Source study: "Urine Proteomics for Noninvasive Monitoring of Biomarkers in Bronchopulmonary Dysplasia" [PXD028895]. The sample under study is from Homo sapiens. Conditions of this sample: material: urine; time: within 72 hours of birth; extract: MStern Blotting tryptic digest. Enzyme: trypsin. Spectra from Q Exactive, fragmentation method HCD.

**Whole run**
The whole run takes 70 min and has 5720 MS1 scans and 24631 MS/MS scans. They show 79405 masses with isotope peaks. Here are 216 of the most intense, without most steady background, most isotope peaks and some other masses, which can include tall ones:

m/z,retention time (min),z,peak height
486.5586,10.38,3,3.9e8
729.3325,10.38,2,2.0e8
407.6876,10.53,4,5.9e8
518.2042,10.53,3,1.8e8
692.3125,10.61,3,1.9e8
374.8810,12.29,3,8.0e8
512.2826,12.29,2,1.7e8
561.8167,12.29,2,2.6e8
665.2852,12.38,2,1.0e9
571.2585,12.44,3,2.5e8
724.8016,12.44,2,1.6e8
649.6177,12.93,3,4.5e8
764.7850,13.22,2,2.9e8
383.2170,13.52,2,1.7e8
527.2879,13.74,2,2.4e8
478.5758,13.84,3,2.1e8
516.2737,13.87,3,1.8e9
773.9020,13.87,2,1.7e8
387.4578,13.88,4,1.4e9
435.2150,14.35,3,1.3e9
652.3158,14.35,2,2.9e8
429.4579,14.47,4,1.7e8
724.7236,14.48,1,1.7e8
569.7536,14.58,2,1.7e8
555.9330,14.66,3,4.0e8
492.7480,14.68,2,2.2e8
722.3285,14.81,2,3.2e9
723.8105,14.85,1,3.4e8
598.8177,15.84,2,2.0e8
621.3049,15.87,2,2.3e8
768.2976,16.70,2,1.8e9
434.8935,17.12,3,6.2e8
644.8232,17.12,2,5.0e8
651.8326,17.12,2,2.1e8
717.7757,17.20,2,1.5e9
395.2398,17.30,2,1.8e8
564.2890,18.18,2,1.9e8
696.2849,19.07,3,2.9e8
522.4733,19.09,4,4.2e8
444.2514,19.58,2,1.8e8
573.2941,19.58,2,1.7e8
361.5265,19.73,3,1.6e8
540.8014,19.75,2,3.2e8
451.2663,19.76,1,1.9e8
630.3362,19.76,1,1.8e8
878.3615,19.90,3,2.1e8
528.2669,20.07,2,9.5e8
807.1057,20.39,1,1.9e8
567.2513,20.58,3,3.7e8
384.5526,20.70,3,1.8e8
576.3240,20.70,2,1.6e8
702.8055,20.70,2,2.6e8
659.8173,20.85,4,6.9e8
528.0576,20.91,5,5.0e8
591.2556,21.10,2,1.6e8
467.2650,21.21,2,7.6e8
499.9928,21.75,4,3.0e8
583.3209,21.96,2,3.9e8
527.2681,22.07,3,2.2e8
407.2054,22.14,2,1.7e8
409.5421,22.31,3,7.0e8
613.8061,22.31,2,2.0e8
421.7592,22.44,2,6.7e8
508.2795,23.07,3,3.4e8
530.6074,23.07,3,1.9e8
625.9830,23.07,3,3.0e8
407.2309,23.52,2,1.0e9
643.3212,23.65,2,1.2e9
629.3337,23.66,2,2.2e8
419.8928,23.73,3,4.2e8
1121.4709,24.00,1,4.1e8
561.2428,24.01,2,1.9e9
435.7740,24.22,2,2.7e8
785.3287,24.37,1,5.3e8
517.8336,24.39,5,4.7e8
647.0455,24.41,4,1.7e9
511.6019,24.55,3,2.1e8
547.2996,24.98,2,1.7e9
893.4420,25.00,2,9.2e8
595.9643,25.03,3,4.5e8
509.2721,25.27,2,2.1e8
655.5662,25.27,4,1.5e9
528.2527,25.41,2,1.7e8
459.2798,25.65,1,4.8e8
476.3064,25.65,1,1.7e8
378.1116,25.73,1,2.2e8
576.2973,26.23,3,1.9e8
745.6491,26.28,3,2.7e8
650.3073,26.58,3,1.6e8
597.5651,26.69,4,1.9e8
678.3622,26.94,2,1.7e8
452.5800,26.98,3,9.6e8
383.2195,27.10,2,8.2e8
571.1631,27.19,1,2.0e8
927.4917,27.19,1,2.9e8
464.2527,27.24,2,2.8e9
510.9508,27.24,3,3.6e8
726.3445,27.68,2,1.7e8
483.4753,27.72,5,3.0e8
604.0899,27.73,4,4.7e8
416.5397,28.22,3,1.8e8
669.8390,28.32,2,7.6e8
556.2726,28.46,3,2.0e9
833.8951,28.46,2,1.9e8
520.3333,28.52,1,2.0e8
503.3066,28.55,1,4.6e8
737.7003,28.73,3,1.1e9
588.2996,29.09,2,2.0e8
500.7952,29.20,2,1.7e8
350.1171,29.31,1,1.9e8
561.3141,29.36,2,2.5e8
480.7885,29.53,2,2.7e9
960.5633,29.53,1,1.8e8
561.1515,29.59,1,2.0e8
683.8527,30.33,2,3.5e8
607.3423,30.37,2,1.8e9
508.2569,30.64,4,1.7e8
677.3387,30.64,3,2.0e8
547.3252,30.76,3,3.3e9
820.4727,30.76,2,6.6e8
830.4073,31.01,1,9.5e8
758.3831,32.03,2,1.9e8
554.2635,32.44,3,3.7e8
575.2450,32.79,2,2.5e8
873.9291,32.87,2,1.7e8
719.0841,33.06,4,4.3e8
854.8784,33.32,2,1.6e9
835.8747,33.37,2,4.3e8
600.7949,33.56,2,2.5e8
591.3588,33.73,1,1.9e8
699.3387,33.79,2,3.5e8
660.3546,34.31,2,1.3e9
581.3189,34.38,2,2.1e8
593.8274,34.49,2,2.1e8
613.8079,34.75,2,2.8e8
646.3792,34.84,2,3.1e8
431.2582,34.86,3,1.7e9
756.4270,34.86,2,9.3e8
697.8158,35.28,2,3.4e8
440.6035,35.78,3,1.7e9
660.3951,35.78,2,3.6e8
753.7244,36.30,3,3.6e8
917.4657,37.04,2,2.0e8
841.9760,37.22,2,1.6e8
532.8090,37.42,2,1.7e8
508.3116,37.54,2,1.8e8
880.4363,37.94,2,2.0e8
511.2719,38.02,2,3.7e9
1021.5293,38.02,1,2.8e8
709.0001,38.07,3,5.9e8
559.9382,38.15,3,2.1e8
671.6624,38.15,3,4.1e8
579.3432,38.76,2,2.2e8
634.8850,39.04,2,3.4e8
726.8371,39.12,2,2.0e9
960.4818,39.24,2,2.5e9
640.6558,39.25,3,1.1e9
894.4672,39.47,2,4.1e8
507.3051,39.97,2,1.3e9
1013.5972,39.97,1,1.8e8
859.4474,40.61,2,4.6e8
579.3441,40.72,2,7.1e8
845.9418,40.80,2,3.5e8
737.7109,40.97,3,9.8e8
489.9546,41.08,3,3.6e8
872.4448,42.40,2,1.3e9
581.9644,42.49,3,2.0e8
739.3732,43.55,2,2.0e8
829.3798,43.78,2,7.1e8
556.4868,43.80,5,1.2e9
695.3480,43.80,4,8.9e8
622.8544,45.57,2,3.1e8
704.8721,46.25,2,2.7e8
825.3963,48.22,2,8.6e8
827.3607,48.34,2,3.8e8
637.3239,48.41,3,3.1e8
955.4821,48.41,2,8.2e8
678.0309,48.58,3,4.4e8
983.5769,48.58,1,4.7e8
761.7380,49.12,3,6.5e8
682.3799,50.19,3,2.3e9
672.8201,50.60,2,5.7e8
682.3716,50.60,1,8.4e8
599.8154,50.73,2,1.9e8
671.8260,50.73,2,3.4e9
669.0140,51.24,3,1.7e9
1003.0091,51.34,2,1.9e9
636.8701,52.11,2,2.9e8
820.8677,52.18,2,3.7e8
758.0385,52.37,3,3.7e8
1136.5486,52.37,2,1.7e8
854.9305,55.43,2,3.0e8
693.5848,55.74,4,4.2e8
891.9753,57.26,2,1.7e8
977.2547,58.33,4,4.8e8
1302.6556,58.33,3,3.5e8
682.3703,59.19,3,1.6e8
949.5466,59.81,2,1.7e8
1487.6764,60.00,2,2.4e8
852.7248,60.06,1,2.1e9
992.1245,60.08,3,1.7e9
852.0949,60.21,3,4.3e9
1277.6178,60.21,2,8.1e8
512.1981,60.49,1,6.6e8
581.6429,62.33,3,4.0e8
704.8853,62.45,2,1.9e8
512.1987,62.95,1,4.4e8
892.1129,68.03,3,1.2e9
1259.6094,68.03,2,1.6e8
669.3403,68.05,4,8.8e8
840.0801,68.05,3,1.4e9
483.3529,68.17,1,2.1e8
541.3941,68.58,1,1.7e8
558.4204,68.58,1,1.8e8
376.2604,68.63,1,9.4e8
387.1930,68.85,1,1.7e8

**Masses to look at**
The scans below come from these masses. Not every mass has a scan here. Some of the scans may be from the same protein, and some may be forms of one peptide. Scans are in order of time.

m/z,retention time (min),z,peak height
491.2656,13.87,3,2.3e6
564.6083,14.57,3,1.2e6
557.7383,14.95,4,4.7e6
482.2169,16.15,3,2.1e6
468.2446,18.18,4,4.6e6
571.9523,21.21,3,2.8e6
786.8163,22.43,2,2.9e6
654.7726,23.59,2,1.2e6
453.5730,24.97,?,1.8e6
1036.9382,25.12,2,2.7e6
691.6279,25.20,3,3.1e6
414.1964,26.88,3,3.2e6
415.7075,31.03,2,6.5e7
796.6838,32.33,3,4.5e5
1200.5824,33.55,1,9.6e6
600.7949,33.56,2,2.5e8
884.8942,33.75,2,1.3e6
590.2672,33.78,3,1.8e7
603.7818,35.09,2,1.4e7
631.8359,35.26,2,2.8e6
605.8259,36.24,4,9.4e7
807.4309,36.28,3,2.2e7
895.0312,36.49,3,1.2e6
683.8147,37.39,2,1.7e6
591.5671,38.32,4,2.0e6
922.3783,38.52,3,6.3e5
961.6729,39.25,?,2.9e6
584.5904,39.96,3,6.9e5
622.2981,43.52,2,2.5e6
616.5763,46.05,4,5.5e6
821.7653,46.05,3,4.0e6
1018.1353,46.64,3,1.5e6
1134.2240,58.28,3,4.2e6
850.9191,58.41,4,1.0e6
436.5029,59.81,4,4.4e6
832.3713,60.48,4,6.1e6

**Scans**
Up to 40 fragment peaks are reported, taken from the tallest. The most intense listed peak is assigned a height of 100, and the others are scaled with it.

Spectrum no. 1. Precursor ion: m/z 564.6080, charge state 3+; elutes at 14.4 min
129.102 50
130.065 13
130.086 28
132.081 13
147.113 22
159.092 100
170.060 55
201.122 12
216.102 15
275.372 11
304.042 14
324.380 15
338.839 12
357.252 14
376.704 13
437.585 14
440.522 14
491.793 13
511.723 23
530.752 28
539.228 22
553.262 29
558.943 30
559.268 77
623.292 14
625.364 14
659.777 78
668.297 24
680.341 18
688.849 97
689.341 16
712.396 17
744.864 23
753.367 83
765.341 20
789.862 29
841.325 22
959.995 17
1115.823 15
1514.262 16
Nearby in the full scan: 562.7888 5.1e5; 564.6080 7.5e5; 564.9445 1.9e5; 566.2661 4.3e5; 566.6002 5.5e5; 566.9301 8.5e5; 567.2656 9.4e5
Peak identities:
y1 +K 147.113
y3 +PL 357.252
y6 +PNG 625.364
y7 +S 712.396
y12++ 688.849
y13++ +E 753.367
b11++ 668.297
y1-H2O 129.102
y1-NH3 130.086
y12-NH3++ 680.341
y13-NH3++ 744.864
b11-NH3++ 659.777
p-NH3+++ 558.943
imm. W 159.092
Leading candidate: WEC(cam)NRPHSPNGPLK
Probability correct: 90%

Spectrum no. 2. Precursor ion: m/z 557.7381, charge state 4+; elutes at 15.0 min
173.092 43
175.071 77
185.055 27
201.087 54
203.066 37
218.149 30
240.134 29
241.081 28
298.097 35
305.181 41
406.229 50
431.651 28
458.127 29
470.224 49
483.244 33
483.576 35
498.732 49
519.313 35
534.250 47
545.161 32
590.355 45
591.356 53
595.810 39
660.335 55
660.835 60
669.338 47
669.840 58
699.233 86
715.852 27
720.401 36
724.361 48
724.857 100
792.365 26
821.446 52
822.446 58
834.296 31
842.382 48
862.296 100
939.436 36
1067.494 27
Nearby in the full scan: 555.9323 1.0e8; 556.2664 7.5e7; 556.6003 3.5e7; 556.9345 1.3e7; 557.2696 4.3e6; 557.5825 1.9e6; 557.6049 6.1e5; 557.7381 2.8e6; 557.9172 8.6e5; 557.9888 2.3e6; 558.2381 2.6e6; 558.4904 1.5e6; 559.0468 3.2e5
Peak identities:
y7 842.382
y8 +P 939.436
y8++ 470.224
y9++ +G 498.732
y10 +A 1067.494
y10++ 534.250
b2 +C(cam)H 298.097
b3 +C(cam) 458.127
b4 +S 545.161
b6 +PG 699.233
b7 +Y 862.296
b7++ 431.651
Leading candidate: C(cam)HC(cam)SPGYVAEAGPPHC(cam)TAKE
Probability correct: 90%

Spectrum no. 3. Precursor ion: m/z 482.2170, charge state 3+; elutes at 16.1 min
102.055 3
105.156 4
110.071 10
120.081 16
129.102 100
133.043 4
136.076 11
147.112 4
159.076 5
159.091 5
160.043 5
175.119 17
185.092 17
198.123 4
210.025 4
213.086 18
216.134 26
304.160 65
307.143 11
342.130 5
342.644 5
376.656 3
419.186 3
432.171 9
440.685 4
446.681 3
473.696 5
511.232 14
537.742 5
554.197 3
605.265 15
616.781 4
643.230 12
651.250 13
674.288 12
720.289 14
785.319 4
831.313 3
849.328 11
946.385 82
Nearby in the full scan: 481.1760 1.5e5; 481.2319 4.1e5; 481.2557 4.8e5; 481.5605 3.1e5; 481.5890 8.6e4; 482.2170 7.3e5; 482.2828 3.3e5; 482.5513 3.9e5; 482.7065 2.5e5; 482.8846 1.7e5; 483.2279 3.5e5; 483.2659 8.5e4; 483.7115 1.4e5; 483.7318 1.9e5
Peak identities:
y1 +R 175.119
y2 +E 304.160
y3 +D 419.186
y4 +W 605.265
y5 +D 720.289
y6 +E 849.328
y7 +P 946.385
y7++ 473.696
y8++ +K 537.742
y10++ +AS 616.781
y11++ +D 674.288
b2 +PD 213.086
y6-H2O 831.313
a2 185.092
int AS 159.076
int SK-H2O 198.123
int SK 216.134
int PED 342.130
int PEDWD 643.230
imm. E 102.055
imm. W 159.091
Leading candidate: PDASKPEDWDER
Probability correct: 99%

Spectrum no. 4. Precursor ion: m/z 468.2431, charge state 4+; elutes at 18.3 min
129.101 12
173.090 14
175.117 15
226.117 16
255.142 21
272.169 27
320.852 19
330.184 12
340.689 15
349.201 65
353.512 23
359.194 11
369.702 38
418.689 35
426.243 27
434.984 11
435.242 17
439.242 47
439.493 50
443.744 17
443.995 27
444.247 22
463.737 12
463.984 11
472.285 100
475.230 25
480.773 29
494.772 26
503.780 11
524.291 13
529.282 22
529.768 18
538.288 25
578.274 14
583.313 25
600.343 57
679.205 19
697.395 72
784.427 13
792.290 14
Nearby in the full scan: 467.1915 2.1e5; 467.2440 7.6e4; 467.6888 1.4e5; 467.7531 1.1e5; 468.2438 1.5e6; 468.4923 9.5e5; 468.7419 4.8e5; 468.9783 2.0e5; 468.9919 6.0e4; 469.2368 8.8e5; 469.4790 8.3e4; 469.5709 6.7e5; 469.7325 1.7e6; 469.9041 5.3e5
Peak identities:
y1 +R 175.117
y2 +P 272.169
y4 +SL 472.285
y5 +Q 600.343
y6 +P 697.395
y6++ 349.201
y7 +S 784.427
b6++ 418.689
b7++ +L 475.230
y2-NH3 255.142
y5-NH3 583.313
y6-NH3++ 340.689
b6-H3PO4++ 369.702
b7-H3PO4++ 426.243
b8-H3PO4++ 494.772
b9-H3PO4++ 538.288
b9-H2O++ 578.274
p-H3PO4++++ 443.744
p-H2O++++ 463.737
p-NH3++++ 463.984
int PQ 226.117
p-H3PO4++++ iso1 443.995
p-H3PO4++++ iso2 444.247
Leading candidate: RRQS(ph)VELHSPQSLPR
Probability correct: 95%

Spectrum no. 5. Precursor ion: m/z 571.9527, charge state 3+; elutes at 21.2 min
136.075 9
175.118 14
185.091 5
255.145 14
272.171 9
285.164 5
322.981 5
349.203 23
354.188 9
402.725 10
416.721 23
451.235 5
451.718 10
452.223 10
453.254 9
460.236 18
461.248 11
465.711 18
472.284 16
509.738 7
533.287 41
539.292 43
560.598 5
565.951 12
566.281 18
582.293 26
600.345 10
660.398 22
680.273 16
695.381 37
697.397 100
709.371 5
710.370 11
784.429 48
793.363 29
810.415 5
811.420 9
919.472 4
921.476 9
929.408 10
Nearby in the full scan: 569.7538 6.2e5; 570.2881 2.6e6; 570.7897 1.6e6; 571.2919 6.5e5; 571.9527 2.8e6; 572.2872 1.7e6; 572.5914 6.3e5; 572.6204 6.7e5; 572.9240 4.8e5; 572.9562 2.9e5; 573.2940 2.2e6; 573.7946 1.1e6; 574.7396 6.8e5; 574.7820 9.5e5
Relative to scan 4, the neutral mass is about 156.11 Da lighter. The peaks in common include that scan's y1, y2, y4, y5, y6, y6++ and y7.
Peak identities:
y1 +R 175.118
y2 +P 272.171
y4 +SL 472.284
y5 +Q 600.345
y6 +P 697.397
y6++ 349.203
y7 +S 784.429
y8++ +H 461.248
b2 +RQ 285.164
b5 +S(ph)VE 680.273
b6 +L 793.363
b7++ +H 465.711
y2-NH3 255.145
b3-H3PO4 354.188
b4-H3PO4 453.254
b5-H3PO4 582.293
b6-H3PO4 695.381
b7-H3PO4++ 416.721
b8-H3PO4 919.472
b8-H3PO4++ 460.236
p-H3PO4+++ 539.292
p-H2O+++ 565.951
p-NH3+++ 566.281
int SP 185.091
Leading candidate: RQS(ph)VELHSPQSLPR
Probability correct: 98%

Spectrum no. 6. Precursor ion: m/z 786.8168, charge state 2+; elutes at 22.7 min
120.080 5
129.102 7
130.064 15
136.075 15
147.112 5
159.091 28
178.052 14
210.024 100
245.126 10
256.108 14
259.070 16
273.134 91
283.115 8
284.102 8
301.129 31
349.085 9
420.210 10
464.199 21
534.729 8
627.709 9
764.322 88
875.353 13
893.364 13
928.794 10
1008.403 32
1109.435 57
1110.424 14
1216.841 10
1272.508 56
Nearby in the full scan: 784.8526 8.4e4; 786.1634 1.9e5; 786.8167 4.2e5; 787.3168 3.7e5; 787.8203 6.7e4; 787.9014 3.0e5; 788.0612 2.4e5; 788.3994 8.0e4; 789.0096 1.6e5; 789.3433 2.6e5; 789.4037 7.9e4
Peak identities:
y1 +K 147.112
y4 +GSE 420.210
y7 +PSC(cam) 764.322
y8 +E 893.364
y9 +D 1008.403
y10 +T 1109.435
y11 +Y 1272.508
b2 +NW 301.129
b3 +Y 464.199
y1-H2O 129.102
y8-H2O 875.353
b2-H2O 283.115
b2-NH3 284.102
a2 273.134
imm. Y 136.075
imm. W 159.091
Leading candidate: NWYTDEPSC(cam)GSEK
Probability correct: 99%

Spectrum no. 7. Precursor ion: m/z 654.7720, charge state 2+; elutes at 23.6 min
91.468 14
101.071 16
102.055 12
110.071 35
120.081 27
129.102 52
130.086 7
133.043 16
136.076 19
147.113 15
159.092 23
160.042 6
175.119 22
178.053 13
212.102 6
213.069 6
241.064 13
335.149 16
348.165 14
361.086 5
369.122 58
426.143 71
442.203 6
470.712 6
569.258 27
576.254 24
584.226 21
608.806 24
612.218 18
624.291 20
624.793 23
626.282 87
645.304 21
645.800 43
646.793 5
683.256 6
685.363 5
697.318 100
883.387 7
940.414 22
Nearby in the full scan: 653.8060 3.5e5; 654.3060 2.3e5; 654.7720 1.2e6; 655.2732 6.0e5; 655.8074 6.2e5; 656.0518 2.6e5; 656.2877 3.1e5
Peak identities:
y1 +R 175.119
y2 +C(cam) 335.149
y4 +PH 569.258
y5 +G 626.282
y6 +A 697.318
y7 +W 883.387
y7++ 442.203
y8 +G 940.414
y8++ 470.712
b2 +C(pyrocam)P 241.064
b3 +Q 369.122
b4 +G 426.143
b5 +W 612.218
b6 +A 683.256
a2 213.069
a5 584.226
imm. Q 101.071
imm. H 110.071
imm. C(cam) 133.043
imm. W 159.092
Leading candidate: C(pyrocam)PQGWAGPHC(cam)R
Probability correct: 75%

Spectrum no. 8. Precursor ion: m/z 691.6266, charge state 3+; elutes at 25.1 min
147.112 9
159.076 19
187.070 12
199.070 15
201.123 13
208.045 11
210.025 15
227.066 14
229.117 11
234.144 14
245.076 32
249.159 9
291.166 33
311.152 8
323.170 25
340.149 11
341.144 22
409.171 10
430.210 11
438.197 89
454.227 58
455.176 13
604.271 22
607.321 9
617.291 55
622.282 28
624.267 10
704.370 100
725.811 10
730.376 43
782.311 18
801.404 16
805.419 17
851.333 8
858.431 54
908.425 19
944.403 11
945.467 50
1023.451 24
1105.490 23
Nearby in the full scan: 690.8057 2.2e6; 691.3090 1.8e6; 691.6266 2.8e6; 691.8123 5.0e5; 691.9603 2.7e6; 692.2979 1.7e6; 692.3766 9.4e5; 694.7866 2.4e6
Peak identities:
y1 +K 147.112
y2 +S 234.144
y3 +G 291.166
y4 +Y 454.227
y5 +Y 617.291
y6 +L 730.376
y7 +A 801.404
y8 +G 858.431
y9 +S 945.467
y10 +C(cam) 1105.490
b2 +DA 187.070
b6 624.267
a2 159.076
int PPQ 323.170
int PQD 341.144
int PPQD 438.197
int PPQDPS 622.282
Leading candidate: DAPPQDPSC(cam)C(cam)SGALYYGSK
Probability correct: 99%

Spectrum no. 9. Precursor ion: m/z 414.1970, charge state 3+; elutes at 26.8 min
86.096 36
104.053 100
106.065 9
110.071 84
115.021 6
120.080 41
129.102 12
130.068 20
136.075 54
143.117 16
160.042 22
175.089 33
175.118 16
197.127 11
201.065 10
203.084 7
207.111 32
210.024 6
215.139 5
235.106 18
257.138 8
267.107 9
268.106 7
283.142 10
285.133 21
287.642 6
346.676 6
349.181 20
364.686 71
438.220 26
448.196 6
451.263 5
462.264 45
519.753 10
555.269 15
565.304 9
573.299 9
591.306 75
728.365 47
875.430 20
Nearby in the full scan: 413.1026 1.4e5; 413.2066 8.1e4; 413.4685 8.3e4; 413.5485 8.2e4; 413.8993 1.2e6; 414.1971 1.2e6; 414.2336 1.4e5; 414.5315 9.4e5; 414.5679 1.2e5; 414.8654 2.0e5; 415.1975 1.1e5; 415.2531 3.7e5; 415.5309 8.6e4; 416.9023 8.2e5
Peak identities:
y1 +R 175.118
y3 +SS 349.181
y4 +L 462.264
y5 +E 591.306
y6 +H 728.365
y6++ 364.686
y7 +F 875.430
y7++ 438.220
y8++ +Y 519.753
y9++ +A 555.269
b2 +MA 203.084
y5-H2O 573.299
y5-NH3++ 287.642
a2 175.089
int AY-CO 207.111
int AY 235.106
int FH-CO 257.138
int HE 267.107
int FH 285.133
int YFH 448.196
imm. L/I 86.096
imm. M 104.053
imm. H 110.071
imm. F 120.080
imm. Y 136.075
Leading candidate: MAYFHELSSR
Probability correct: 99%

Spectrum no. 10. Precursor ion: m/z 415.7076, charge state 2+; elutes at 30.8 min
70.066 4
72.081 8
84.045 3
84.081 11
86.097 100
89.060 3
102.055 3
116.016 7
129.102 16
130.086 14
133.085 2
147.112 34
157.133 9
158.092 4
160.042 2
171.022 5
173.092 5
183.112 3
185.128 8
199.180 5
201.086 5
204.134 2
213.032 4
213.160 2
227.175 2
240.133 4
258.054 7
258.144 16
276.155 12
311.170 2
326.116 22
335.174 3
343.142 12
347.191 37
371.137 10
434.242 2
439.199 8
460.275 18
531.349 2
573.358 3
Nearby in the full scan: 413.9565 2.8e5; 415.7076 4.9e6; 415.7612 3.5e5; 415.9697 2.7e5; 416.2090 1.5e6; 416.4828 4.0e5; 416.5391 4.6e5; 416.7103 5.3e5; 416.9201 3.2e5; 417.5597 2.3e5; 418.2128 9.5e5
Peak identities:
y1 +K 147.112
y4 +ELA 460.275
b3 +(pyro)-QQM 371.137
y1-H2O 129.102
y1-NH3 130.086
a1 84.045
a3 343.142
int LA-CO 157.133
int LA 185.128
imm. K-NH3 84.081
imm. L/I 86.097
imm. E 102.055
Leading candidate: (pyro)-QQMELAK
Probability correct: 65%

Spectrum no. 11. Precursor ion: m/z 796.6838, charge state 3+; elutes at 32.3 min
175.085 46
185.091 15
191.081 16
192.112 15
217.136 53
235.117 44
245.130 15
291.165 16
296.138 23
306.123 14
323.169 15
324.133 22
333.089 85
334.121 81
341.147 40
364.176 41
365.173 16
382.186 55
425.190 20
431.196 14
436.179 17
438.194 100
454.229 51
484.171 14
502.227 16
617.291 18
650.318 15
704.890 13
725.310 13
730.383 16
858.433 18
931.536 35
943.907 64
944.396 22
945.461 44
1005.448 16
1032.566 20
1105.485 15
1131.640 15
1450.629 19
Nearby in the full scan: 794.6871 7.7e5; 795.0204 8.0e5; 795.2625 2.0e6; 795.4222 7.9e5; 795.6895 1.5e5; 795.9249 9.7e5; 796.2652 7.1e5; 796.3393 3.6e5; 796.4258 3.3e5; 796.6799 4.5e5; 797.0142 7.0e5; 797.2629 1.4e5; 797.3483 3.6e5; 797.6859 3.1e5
Against scan 8, this peptide measures about 315.17 Da heavier. The peaks in common include scan 8's y3, y4, y5, y6, y8, y9 and y10.
Peak identities:
y3 +GSK 291.165
y4 +Y 454.229
y5 +Y 617.291
y6 +L 730.383
y8 +GA 858.433
y9 +S 945.461
y10 +C(cam) 1105.485
y13++ +PSC(cam) 725.310
y17++ 943.907
b2 +ML 245.130
b4 +AD 431.196
b5 +A 502.227
a2 217.136
int PPQ 323.169
int PQD 341.147
int PPQD 438.194
Leading candidate: MLADAPPQDPSC(cam)C(cam)SGALYYGSK
Probability correct: 99%

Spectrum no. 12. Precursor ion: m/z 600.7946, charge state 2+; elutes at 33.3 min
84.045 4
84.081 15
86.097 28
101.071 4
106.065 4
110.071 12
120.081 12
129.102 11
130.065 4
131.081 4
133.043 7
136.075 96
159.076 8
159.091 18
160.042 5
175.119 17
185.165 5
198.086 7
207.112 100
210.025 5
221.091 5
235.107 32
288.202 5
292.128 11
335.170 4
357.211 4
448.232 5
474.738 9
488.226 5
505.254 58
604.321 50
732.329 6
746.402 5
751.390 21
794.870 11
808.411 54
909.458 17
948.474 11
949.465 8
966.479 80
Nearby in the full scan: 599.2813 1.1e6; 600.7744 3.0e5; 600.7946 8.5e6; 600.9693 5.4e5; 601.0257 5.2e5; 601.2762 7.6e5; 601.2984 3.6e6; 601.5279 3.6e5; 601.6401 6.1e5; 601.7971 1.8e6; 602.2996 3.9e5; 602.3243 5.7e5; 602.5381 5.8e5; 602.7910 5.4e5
Peak identities:
y1 +R 175.119
y2 +L 288.202
y3 +C(cam) 448.232
y4 +G 505.254
y5 +V 604.321
y6 +F 751.390
y7 +G 808.411
y8 +T 909.458
y9 +G 966.479
b2 +AY 235.107
b3 +G 292.128
y4-NH3 488.226
y9-H2O 948.474
y9-H2O++ 474.738
a2 207.112
int GT-CO 131.081
int GT 159.076
int YG 221.091
imm. L/I 86.097
imm. F 120.081
imm. C(cam) 133.043
imm. Y 136.075
Leading candidate: AYGTGFVGC(cam)LR
Probability correct: 99%

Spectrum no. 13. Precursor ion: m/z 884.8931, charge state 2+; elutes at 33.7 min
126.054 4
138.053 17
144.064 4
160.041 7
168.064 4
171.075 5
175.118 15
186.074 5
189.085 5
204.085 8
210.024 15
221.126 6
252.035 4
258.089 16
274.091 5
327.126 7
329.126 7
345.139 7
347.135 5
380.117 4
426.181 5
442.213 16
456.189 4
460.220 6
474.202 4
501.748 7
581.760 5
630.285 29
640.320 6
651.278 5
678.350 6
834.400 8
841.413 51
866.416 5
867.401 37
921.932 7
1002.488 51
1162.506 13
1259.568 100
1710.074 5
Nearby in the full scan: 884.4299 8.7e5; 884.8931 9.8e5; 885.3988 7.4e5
Peak identities:
y1 +R 175.118
y5 640.320
y7 +GH 834.400
y9 +PA 1002.488
y9++ 501.748
y10 +C(cam) 1162.506
y10++ 581.760
y11 +P 1259.568
y11++ 630.285
b2 +ST 189.085
b2-H2O 171.075
b4-H2O 345.139
int PC(cam) 258.089
int C(cam)PA 329.126
int PC(cam)PA 426.181
Leading candidate: STSSFPC(cam)PAGHFNGFR
Probability correct: 90%

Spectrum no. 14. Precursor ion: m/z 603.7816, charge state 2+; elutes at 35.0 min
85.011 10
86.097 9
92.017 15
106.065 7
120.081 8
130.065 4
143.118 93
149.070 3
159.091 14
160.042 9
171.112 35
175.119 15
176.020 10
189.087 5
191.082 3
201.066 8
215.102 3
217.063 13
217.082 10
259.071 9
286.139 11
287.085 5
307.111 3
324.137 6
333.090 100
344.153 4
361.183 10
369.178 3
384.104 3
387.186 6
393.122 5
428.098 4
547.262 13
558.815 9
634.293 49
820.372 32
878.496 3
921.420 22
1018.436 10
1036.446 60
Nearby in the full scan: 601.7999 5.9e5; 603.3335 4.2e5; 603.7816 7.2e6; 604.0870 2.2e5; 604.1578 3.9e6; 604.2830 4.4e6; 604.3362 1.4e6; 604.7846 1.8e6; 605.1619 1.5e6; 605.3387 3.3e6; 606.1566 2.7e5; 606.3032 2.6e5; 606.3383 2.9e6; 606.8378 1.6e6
Peak identities:
y1 +R 175.119
y3 +GE 361.183
y4 +W 547.262
y5 +S 634.293
y6 +W 820.372
y7 +T 921.420
y8 +D 1036.446
b2 +AV 171.112
b3 +D 286.139
b4 +T 387.186
y3-NH3 344.153
y8-H2O 1018.436
b4-H2O 369.178
a2 143.118
int DT-CO 189.087
int VD 215.102
int DT 217.082
imm. W 159.091
Leading candidate: AVDTWSWGER
Probability correct: 99%

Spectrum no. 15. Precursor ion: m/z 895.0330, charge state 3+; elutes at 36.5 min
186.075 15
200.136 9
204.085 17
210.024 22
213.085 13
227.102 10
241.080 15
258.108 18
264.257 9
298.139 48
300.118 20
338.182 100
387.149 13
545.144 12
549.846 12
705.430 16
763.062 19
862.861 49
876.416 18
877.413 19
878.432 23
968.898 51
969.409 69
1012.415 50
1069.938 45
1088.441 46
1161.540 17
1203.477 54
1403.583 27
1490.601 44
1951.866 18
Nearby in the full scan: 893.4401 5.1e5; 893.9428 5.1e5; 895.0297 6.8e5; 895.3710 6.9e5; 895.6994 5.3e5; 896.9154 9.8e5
Peak identities:
y2 +YR 338.182
y8 1088.441
y9 +D 1203.477
y11 +SL 1403.583
y12 +S 1490.601
y14++ +SF 862.861
y16++ +PD 968.898
y17++ +S 1012.415
y18++ +D 1069.938
int PD 213.085
int QE 258.108
int DSP 300.118
int QEE 387.149
y16++ iso1 969.409
Leading candidate: ASQEEDSPDSFSSLDSEMC(cam)KDYR
Probability correct: 90%

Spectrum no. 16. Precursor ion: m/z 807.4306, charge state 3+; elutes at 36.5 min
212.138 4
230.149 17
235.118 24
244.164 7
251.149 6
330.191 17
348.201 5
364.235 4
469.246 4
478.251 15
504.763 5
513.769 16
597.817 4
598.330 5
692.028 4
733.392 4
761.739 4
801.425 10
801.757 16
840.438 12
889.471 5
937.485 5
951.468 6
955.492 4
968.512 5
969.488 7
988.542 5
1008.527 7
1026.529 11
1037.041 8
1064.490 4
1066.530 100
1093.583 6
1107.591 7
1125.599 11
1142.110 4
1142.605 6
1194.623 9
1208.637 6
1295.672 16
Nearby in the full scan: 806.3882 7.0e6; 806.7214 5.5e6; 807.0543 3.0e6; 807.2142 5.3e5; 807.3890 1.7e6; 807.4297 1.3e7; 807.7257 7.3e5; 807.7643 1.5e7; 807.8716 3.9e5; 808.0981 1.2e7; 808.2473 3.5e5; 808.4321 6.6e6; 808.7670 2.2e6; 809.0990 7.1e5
Peak identities:
y7 840.438
y9 +PE 1066.530
y10 +K 1194.623
y10++ 597.817
y11 +T 1295.672
y13++ +AV 733.392
y17++ 968.512
y18++ +H 1037.041
y19++ +L 1093.583
y20++ +P 1142.110
y20+++ 761.739
b2 +HP 235.118
b3 +L 348.201
b8 955.492
b8++ 478.251
b9 +A 1026.529
b9++ 513.769
b10 +V 1125.599
y8-H2O 951.468
b3-H2O 330.191
b8-H2O 937.485
b8-H2O++ 469.246
b9-H2O 1008.527
b9-H2O++ 504.763
b10-H2O 1107.591
b11-H2O 1208.637
p-H2O+++ 801.425
p-NH3+++ 801.757
int TK-H2O 212.138
int TK 230.149
int LH 251.149
int LHL 364.235
y20++ iso1 1142.605
Leading candidate: HPLHLLEDAVTKPELRPC(cam)PTP
Probability correct: 99%

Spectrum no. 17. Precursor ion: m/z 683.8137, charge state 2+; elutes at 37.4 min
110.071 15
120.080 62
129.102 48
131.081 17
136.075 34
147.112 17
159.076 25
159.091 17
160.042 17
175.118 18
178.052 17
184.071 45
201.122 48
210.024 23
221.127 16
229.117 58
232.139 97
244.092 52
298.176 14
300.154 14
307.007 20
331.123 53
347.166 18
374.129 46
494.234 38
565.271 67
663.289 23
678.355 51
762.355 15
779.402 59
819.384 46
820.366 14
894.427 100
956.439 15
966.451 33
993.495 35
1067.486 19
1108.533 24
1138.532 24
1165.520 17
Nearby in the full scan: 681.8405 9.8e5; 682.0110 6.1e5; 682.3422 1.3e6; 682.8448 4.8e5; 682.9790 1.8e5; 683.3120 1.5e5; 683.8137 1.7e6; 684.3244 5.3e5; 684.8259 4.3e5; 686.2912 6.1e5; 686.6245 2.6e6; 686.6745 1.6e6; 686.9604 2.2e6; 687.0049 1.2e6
Peak identities:
y1 +R 175.118
y2 +G 232.139
y3 +D 347.166
y4 +F 494.234
y5 +A 565.271
y6 +L 678.355
y7 +T 779.402
y8 +D 894.427
y9 +V 993.495
b4 374.129
b2-H2O 184.071
int AGD 244.092
imm. F 120.080
Leading candidate: (carb)-SAGDVDTLAFDGR
Probability correct: 90%

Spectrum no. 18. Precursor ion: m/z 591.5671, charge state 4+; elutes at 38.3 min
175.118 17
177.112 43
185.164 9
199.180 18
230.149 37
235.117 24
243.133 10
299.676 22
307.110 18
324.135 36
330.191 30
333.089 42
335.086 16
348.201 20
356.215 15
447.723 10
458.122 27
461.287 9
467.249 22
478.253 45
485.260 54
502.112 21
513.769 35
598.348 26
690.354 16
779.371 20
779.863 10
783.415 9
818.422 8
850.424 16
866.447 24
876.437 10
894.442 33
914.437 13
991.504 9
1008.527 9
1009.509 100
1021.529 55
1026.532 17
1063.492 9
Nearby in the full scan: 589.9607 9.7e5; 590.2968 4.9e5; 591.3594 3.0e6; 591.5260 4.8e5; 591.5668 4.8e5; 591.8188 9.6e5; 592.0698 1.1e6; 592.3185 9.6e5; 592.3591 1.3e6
Relative to scan 16, this peptide measures about 57.03 Da lighter. Recurring here: scan 16's b2, b3, b8++, b9 and b9++. Moved by the same mass, divided by the ion's charge: scan 16's y7 to 783.415, y9 to 1009.509, y18++ to 1008.527.
Peak identities:
y7 783.415
y9 +PE 1009.509
y18++ 1008.527
b2 +HP 235.117
b3 +L 348.201
b4 +H 485.260
b4++ 243.133
b5 +L 598.348
b5++ 299.676
b6++ +L 356.215
b8++ +ED 478.253
b9 +A 1026.532
b9++ 513.769
y8-H2O 894.442
y8-H2O++ 447.723
y9-H2O 991.504
b3-H2O 330.191
b4-H2O 467.249
int TK 230.149
int PLHL 461.287
Leading candidate: HPLHLLEDAVTKPELRPCPTP
Probability correct: 90%

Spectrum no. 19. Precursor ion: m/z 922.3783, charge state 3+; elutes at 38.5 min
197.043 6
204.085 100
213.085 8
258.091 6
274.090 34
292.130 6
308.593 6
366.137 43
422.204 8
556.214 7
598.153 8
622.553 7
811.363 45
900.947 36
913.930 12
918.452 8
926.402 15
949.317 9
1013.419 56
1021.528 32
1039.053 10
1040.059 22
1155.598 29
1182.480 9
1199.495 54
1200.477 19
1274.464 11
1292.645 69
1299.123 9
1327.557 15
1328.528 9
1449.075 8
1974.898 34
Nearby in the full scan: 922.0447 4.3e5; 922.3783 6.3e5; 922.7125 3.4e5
Peak identities:
y7 811.363
y9 +SD 1013.419
y10 +W 1199.495
y11 +Q 1327.557
b10 949.317
y10-NH3 1182.480
Leading candidate: N(deam)GDGQTSGAC(cam)PDLYQWSDGSNSQYR via the M+1 peak
Probability correct: 85%
Next best: NGDGQ(deam)TSGAC(cam)PDLYQWSDGSNSQYR via the M+1 peak (confidence 5%)

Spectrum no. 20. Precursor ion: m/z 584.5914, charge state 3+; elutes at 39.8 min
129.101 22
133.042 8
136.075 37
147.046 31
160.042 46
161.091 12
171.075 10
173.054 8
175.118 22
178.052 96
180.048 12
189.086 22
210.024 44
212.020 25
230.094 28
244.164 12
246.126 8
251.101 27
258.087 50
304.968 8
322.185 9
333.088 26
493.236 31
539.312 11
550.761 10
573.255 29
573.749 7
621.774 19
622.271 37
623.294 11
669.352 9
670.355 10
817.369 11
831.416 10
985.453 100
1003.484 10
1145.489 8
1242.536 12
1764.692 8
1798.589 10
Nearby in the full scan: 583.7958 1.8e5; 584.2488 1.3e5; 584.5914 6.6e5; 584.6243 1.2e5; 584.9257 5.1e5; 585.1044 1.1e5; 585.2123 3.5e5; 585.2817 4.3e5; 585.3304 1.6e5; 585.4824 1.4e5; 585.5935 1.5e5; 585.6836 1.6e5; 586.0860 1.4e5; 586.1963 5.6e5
Compared with scan 13, the neutral mass is about 17.02 Da lighter. Recurring here: that scan's b2 and y1. Moved by the same mass, divided by the ion's charge: that scan's y5 to 623.294, y7 to 817.369, y9 to 985.453, y9++ to 493.236, y10 to 1145.489.
Peak identities:
y1 +R 175.118
y2 +F 322.185
y5 +FN(-nh3)G 623.294
y7 +GH 817.369
y9 +PA 985.453
y9++ 493.236
y10 +C(cam) 1145.489
y10++ 573.255
y11 +P 1242.536
y11++ 621.774
b2 +ST 189.086
b2-H2O 171.075
a2 161.091
imm. C(cam) 133.042
Leading candidate: STSSFPC(cam)PAGHFN(-nh3)GFR
Probability correct: 70%

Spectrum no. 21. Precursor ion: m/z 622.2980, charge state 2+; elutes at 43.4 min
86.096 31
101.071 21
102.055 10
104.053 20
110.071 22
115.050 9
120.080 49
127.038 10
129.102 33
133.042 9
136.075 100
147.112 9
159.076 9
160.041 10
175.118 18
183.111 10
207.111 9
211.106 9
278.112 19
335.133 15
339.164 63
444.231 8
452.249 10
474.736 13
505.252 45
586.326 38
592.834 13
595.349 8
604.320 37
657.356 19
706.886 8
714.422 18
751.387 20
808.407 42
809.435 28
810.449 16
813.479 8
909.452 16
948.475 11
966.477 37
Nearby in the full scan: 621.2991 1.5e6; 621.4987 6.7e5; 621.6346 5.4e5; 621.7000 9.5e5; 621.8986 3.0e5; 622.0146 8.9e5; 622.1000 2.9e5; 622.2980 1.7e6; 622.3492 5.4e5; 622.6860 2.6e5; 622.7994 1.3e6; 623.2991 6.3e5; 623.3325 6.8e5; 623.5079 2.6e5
Against scan 12, this peptide measures about 43.01 Da heavier. Recurring here: scan 12's y1, y4, y5, y6, y7, y8 and y9. Moved by the same mass: that scan's b2 to 278.112, b3 to 335.133.
Peak identities:
y1 +R 175.118
y4 +GC(cam)L 505.252
y5 +V 604.320
y6 +F 751.387
y7 +G 808.407
y8 +T 909.452
y9 +G 966.477
b1 +(carb)-A 115.050
b2 +Y 278.112
b3 +G 335.133
y9-H2O 948.475
y9-H2O++ 474.736
int GT 159.076
imm. L/I 86.096
imm. F 120.080
imm. C(cam) 133.042
imm. Y 136.075
Leading candidate: (carb)-AYGTGFVGC(cam)LR
Probability correct: 80%

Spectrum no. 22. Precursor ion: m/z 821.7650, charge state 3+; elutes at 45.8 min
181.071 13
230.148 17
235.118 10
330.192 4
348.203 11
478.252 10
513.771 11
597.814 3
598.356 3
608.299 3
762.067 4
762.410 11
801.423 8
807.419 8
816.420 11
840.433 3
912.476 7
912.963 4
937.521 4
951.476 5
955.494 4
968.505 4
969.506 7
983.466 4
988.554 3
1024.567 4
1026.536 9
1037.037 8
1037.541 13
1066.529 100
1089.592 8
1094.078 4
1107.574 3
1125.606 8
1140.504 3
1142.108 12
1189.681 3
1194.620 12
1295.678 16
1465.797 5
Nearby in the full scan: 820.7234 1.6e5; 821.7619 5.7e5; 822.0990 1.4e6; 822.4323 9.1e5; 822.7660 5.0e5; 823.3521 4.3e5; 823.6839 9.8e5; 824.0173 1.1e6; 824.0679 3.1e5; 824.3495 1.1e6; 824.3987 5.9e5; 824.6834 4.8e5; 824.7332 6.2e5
Peak identities: no ion series assigned
Leading candidate: unidentified

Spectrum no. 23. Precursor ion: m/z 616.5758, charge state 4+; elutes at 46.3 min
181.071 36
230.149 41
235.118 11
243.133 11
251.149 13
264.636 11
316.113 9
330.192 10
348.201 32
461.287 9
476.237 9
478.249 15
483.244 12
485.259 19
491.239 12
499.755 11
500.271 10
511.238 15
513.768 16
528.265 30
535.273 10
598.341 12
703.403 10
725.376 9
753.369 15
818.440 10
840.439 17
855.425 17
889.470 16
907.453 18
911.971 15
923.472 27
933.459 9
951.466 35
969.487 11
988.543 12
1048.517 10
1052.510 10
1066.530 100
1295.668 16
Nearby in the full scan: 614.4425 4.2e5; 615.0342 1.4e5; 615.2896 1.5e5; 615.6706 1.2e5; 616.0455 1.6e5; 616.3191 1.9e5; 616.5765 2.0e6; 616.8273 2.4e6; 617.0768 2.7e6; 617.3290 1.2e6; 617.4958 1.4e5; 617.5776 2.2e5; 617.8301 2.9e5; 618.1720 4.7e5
Peak identities: no ion series assigned
Leading candidate: not identified

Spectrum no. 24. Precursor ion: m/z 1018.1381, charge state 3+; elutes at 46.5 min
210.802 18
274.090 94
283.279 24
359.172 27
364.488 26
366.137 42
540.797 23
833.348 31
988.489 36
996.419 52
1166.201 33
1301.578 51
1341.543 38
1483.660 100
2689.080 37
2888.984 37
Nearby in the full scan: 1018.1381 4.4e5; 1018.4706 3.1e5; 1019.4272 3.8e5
Peak identities:
y6 833.348
y7 +Y 996.419
y12 1483.660
b3 +C(cam)VV 359.172
b11 1301.578
Leading candidate: C(cam)VVMYHQPTANPGLGGPYLYQWNDDR via the M+1 peak
Probability correct: 60%

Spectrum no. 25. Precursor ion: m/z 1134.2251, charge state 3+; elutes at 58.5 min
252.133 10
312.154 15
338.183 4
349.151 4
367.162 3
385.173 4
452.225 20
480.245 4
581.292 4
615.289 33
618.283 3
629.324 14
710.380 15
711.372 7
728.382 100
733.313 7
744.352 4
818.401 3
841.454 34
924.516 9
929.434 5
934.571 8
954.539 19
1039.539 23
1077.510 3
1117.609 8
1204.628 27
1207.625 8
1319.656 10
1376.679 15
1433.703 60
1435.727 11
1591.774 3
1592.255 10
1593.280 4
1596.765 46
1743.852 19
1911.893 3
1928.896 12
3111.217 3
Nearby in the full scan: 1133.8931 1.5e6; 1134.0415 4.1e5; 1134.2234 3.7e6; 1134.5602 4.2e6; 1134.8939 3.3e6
Peak identities: no ion series assigned
Leading candidate: unknown

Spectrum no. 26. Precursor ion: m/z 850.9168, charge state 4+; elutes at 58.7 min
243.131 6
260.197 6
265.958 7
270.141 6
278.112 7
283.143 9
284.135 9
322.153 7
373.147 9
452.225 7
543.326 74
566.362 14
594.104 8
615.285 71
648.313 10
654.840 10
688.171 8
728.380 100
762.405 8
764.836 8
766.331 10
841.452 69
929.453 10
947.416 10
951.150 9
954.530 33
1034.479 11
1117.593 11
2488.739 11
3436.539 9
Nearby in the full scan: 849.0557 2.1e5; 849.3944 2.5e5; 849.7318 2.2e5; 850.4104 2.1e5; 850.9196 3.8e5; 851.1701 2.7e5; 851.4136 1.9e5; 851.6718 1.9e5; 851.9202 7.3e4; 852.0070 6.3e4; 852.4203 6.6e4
Peak identities:
y3 +NYR 452.225
y4 +Y 615.285
y5 +L 728.380
y6 +I 841.452
y7 +I 954.530
y8 +Y 1117.593
y27+++ 1034.479
b2 +IE 243.131
int PAT 270.141
int YN 278.112
Leading candidate: IEGSDKVPVDPATYGQFYGGDSYIILYNYR
Probability correct: 55%

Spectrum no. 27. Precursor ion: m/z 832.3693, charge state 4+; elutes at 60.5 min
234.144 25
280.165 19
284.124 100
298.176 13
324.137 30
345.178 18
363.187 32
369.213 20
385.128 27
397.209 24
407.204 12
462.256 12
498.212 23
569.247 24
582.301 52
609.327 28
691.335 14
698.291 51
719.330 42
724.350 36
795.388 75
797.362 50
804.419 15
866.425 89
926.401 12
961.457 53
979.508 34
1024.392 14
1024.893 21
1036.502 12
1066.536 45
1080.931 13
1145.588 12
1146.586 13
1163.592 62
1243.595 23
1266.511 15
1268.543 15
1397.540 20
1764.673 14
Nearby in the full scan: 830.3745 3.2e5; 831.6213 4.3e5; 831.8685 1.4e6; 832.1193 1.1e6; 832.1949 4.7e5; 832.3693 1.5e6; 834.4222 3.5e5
Peak identities: no ion series assigned
Leading candidate: unidentified

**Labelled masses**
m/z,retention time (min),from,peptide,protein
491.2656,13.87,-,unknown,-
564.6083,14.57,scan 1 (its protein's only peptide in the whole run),WEC(cam)NRPHSPNGPLK,EFNA5 (rests on one peptide)
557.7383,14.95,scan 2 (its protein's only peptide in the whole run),C(cam)HC(cam)SPGYVAEAGPPHC(cam)TAKE,LTBP2 (rests on one peptide)
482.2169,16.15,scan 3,PDASKPEDWDER,CALR
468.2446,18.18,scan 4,RRQS(ph)VELHSPQSLPR,AQP2
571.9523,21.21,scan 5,RQS(ph)VELHSPQSLPR,AQP2
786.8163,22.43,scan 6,NWYTDEPSC(cam)GSEK,CHODL
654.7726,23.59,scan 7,C(pyrocam)PQGWAGPHC(cam)R (uncertain),"MEGF8, if the peptide is right"
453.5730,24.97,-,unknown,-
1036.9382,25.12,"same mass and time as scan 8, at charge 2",DAPPQDPSC(cam)C(cam)SGALYYGSK,ITIH2
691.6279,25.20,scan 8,DAPPQDPSC(cam)C(cam)SGALYYGSK,ITIH2
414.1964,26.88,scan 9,MAYFHELSSR,CHODL
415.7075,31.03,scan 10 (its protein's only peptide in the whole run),(pyro)-QQMELAK (uncertain),"SOX5, if the peptide is right (rests on one peptide)"
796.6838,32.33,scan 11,MLADAPPQDPSC(cam)C(cam)SGALYYGSK,ITIH2
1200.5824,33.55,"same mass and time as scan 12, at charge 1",AYGTGFVGC(cam)LR,AGRN
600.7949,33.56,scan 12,AYGTGFVGC(cam)LR,AGRN
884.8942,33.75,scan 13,STSSFPC(cam)PAGHFNGFR,LGALS3BP
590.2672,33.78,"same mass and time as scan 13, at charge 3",STSSFPC(cam)PAGHFNGFR,LGALS3BP
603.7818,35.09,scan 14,AVDTWSWGER,LGALS3BP
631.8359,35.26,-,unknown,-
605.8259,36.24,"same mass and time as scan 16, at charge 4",HPLHLLEDAVTKPELRPC(cam)PTP,AGRN
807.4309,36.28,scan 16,HPLHLLEDAVTKPELRPC(cam)PTP,AGRN
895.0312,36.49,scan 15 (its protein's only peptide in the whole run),ASQEEDSPDSFSSLDSEMC(cam)KDYR,SPINK5 (rests on one peptide)
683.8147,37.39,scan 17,(carb)-SAGDVDTLAFDGR,AGRN
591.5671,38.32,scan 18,HPLHLLEDAVTKPELRPCPTP,AGRN
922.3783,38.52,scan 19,N(deam)GDGQTSGAC(cam)PDLYQWSDGSNSQYR via the M+1 peak,CHODL
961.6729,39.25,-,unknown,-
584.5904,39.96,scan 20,STSSFPC(cam)PAGHFN(-nh3)GFR (uncertain),"LGALS3BP, if the peptide is right"
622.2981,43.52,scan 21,(carb)-AYGTGFVGC(cam)LR (uncertain),"AGRN, if the peptide is right"
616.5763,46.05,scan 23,unknown,-
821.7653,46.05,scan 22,unknown,-
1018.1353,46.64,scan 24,C(cam)VVMYHQPTANPGLGGPYLYQWNDDR via the M+1 peak (uncertain),"CHODL, if the peptide is right"
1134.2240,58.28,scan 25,unknown,-
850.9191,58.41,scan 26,IEGSDKVPVDPATYGQFYGGDSYIILYNYR (uncertain),"GSN of Bos taurus, a contaminant, if the peptide is right"
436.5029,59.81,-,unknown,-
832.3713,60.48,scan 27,unknown,-

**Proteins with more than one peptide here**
- Scans 4 and 5: 2 peptides of Aquaporin-2 (AQP2, P41181). These scans cover residues 253-267 of its 271 residues.
- Scans 6, 9 and 19: 3 peptides of Chondrolectin (CHODL, Q9H9P2). These scans cover residues 42-51 and 106-143 of its 273 residues. Scan 24 may belong here too.
- Scans 8 and 11: 2 peptides of Inter-alpha-trypsin inhibitor heavy chain H2 (ITIH2, P19823). These scans cover residues 639-660 of its 946 residues.
- Scans 12, 16, 17 and 18: 3 peptides of Agrin (AGRN, O00468). These scans cover residues 1864-1876, 2031-2041 and 2048-2068 of its 2068 residues. Scan 21 may belong here too.
- Scans 13 and 14: 2 peptides of Galectin-3-binding protein (LGALS3BP, Q08380). These scans cover residues 324-333 and 555-570 of its 585 residues. Scan 20 may belong here too.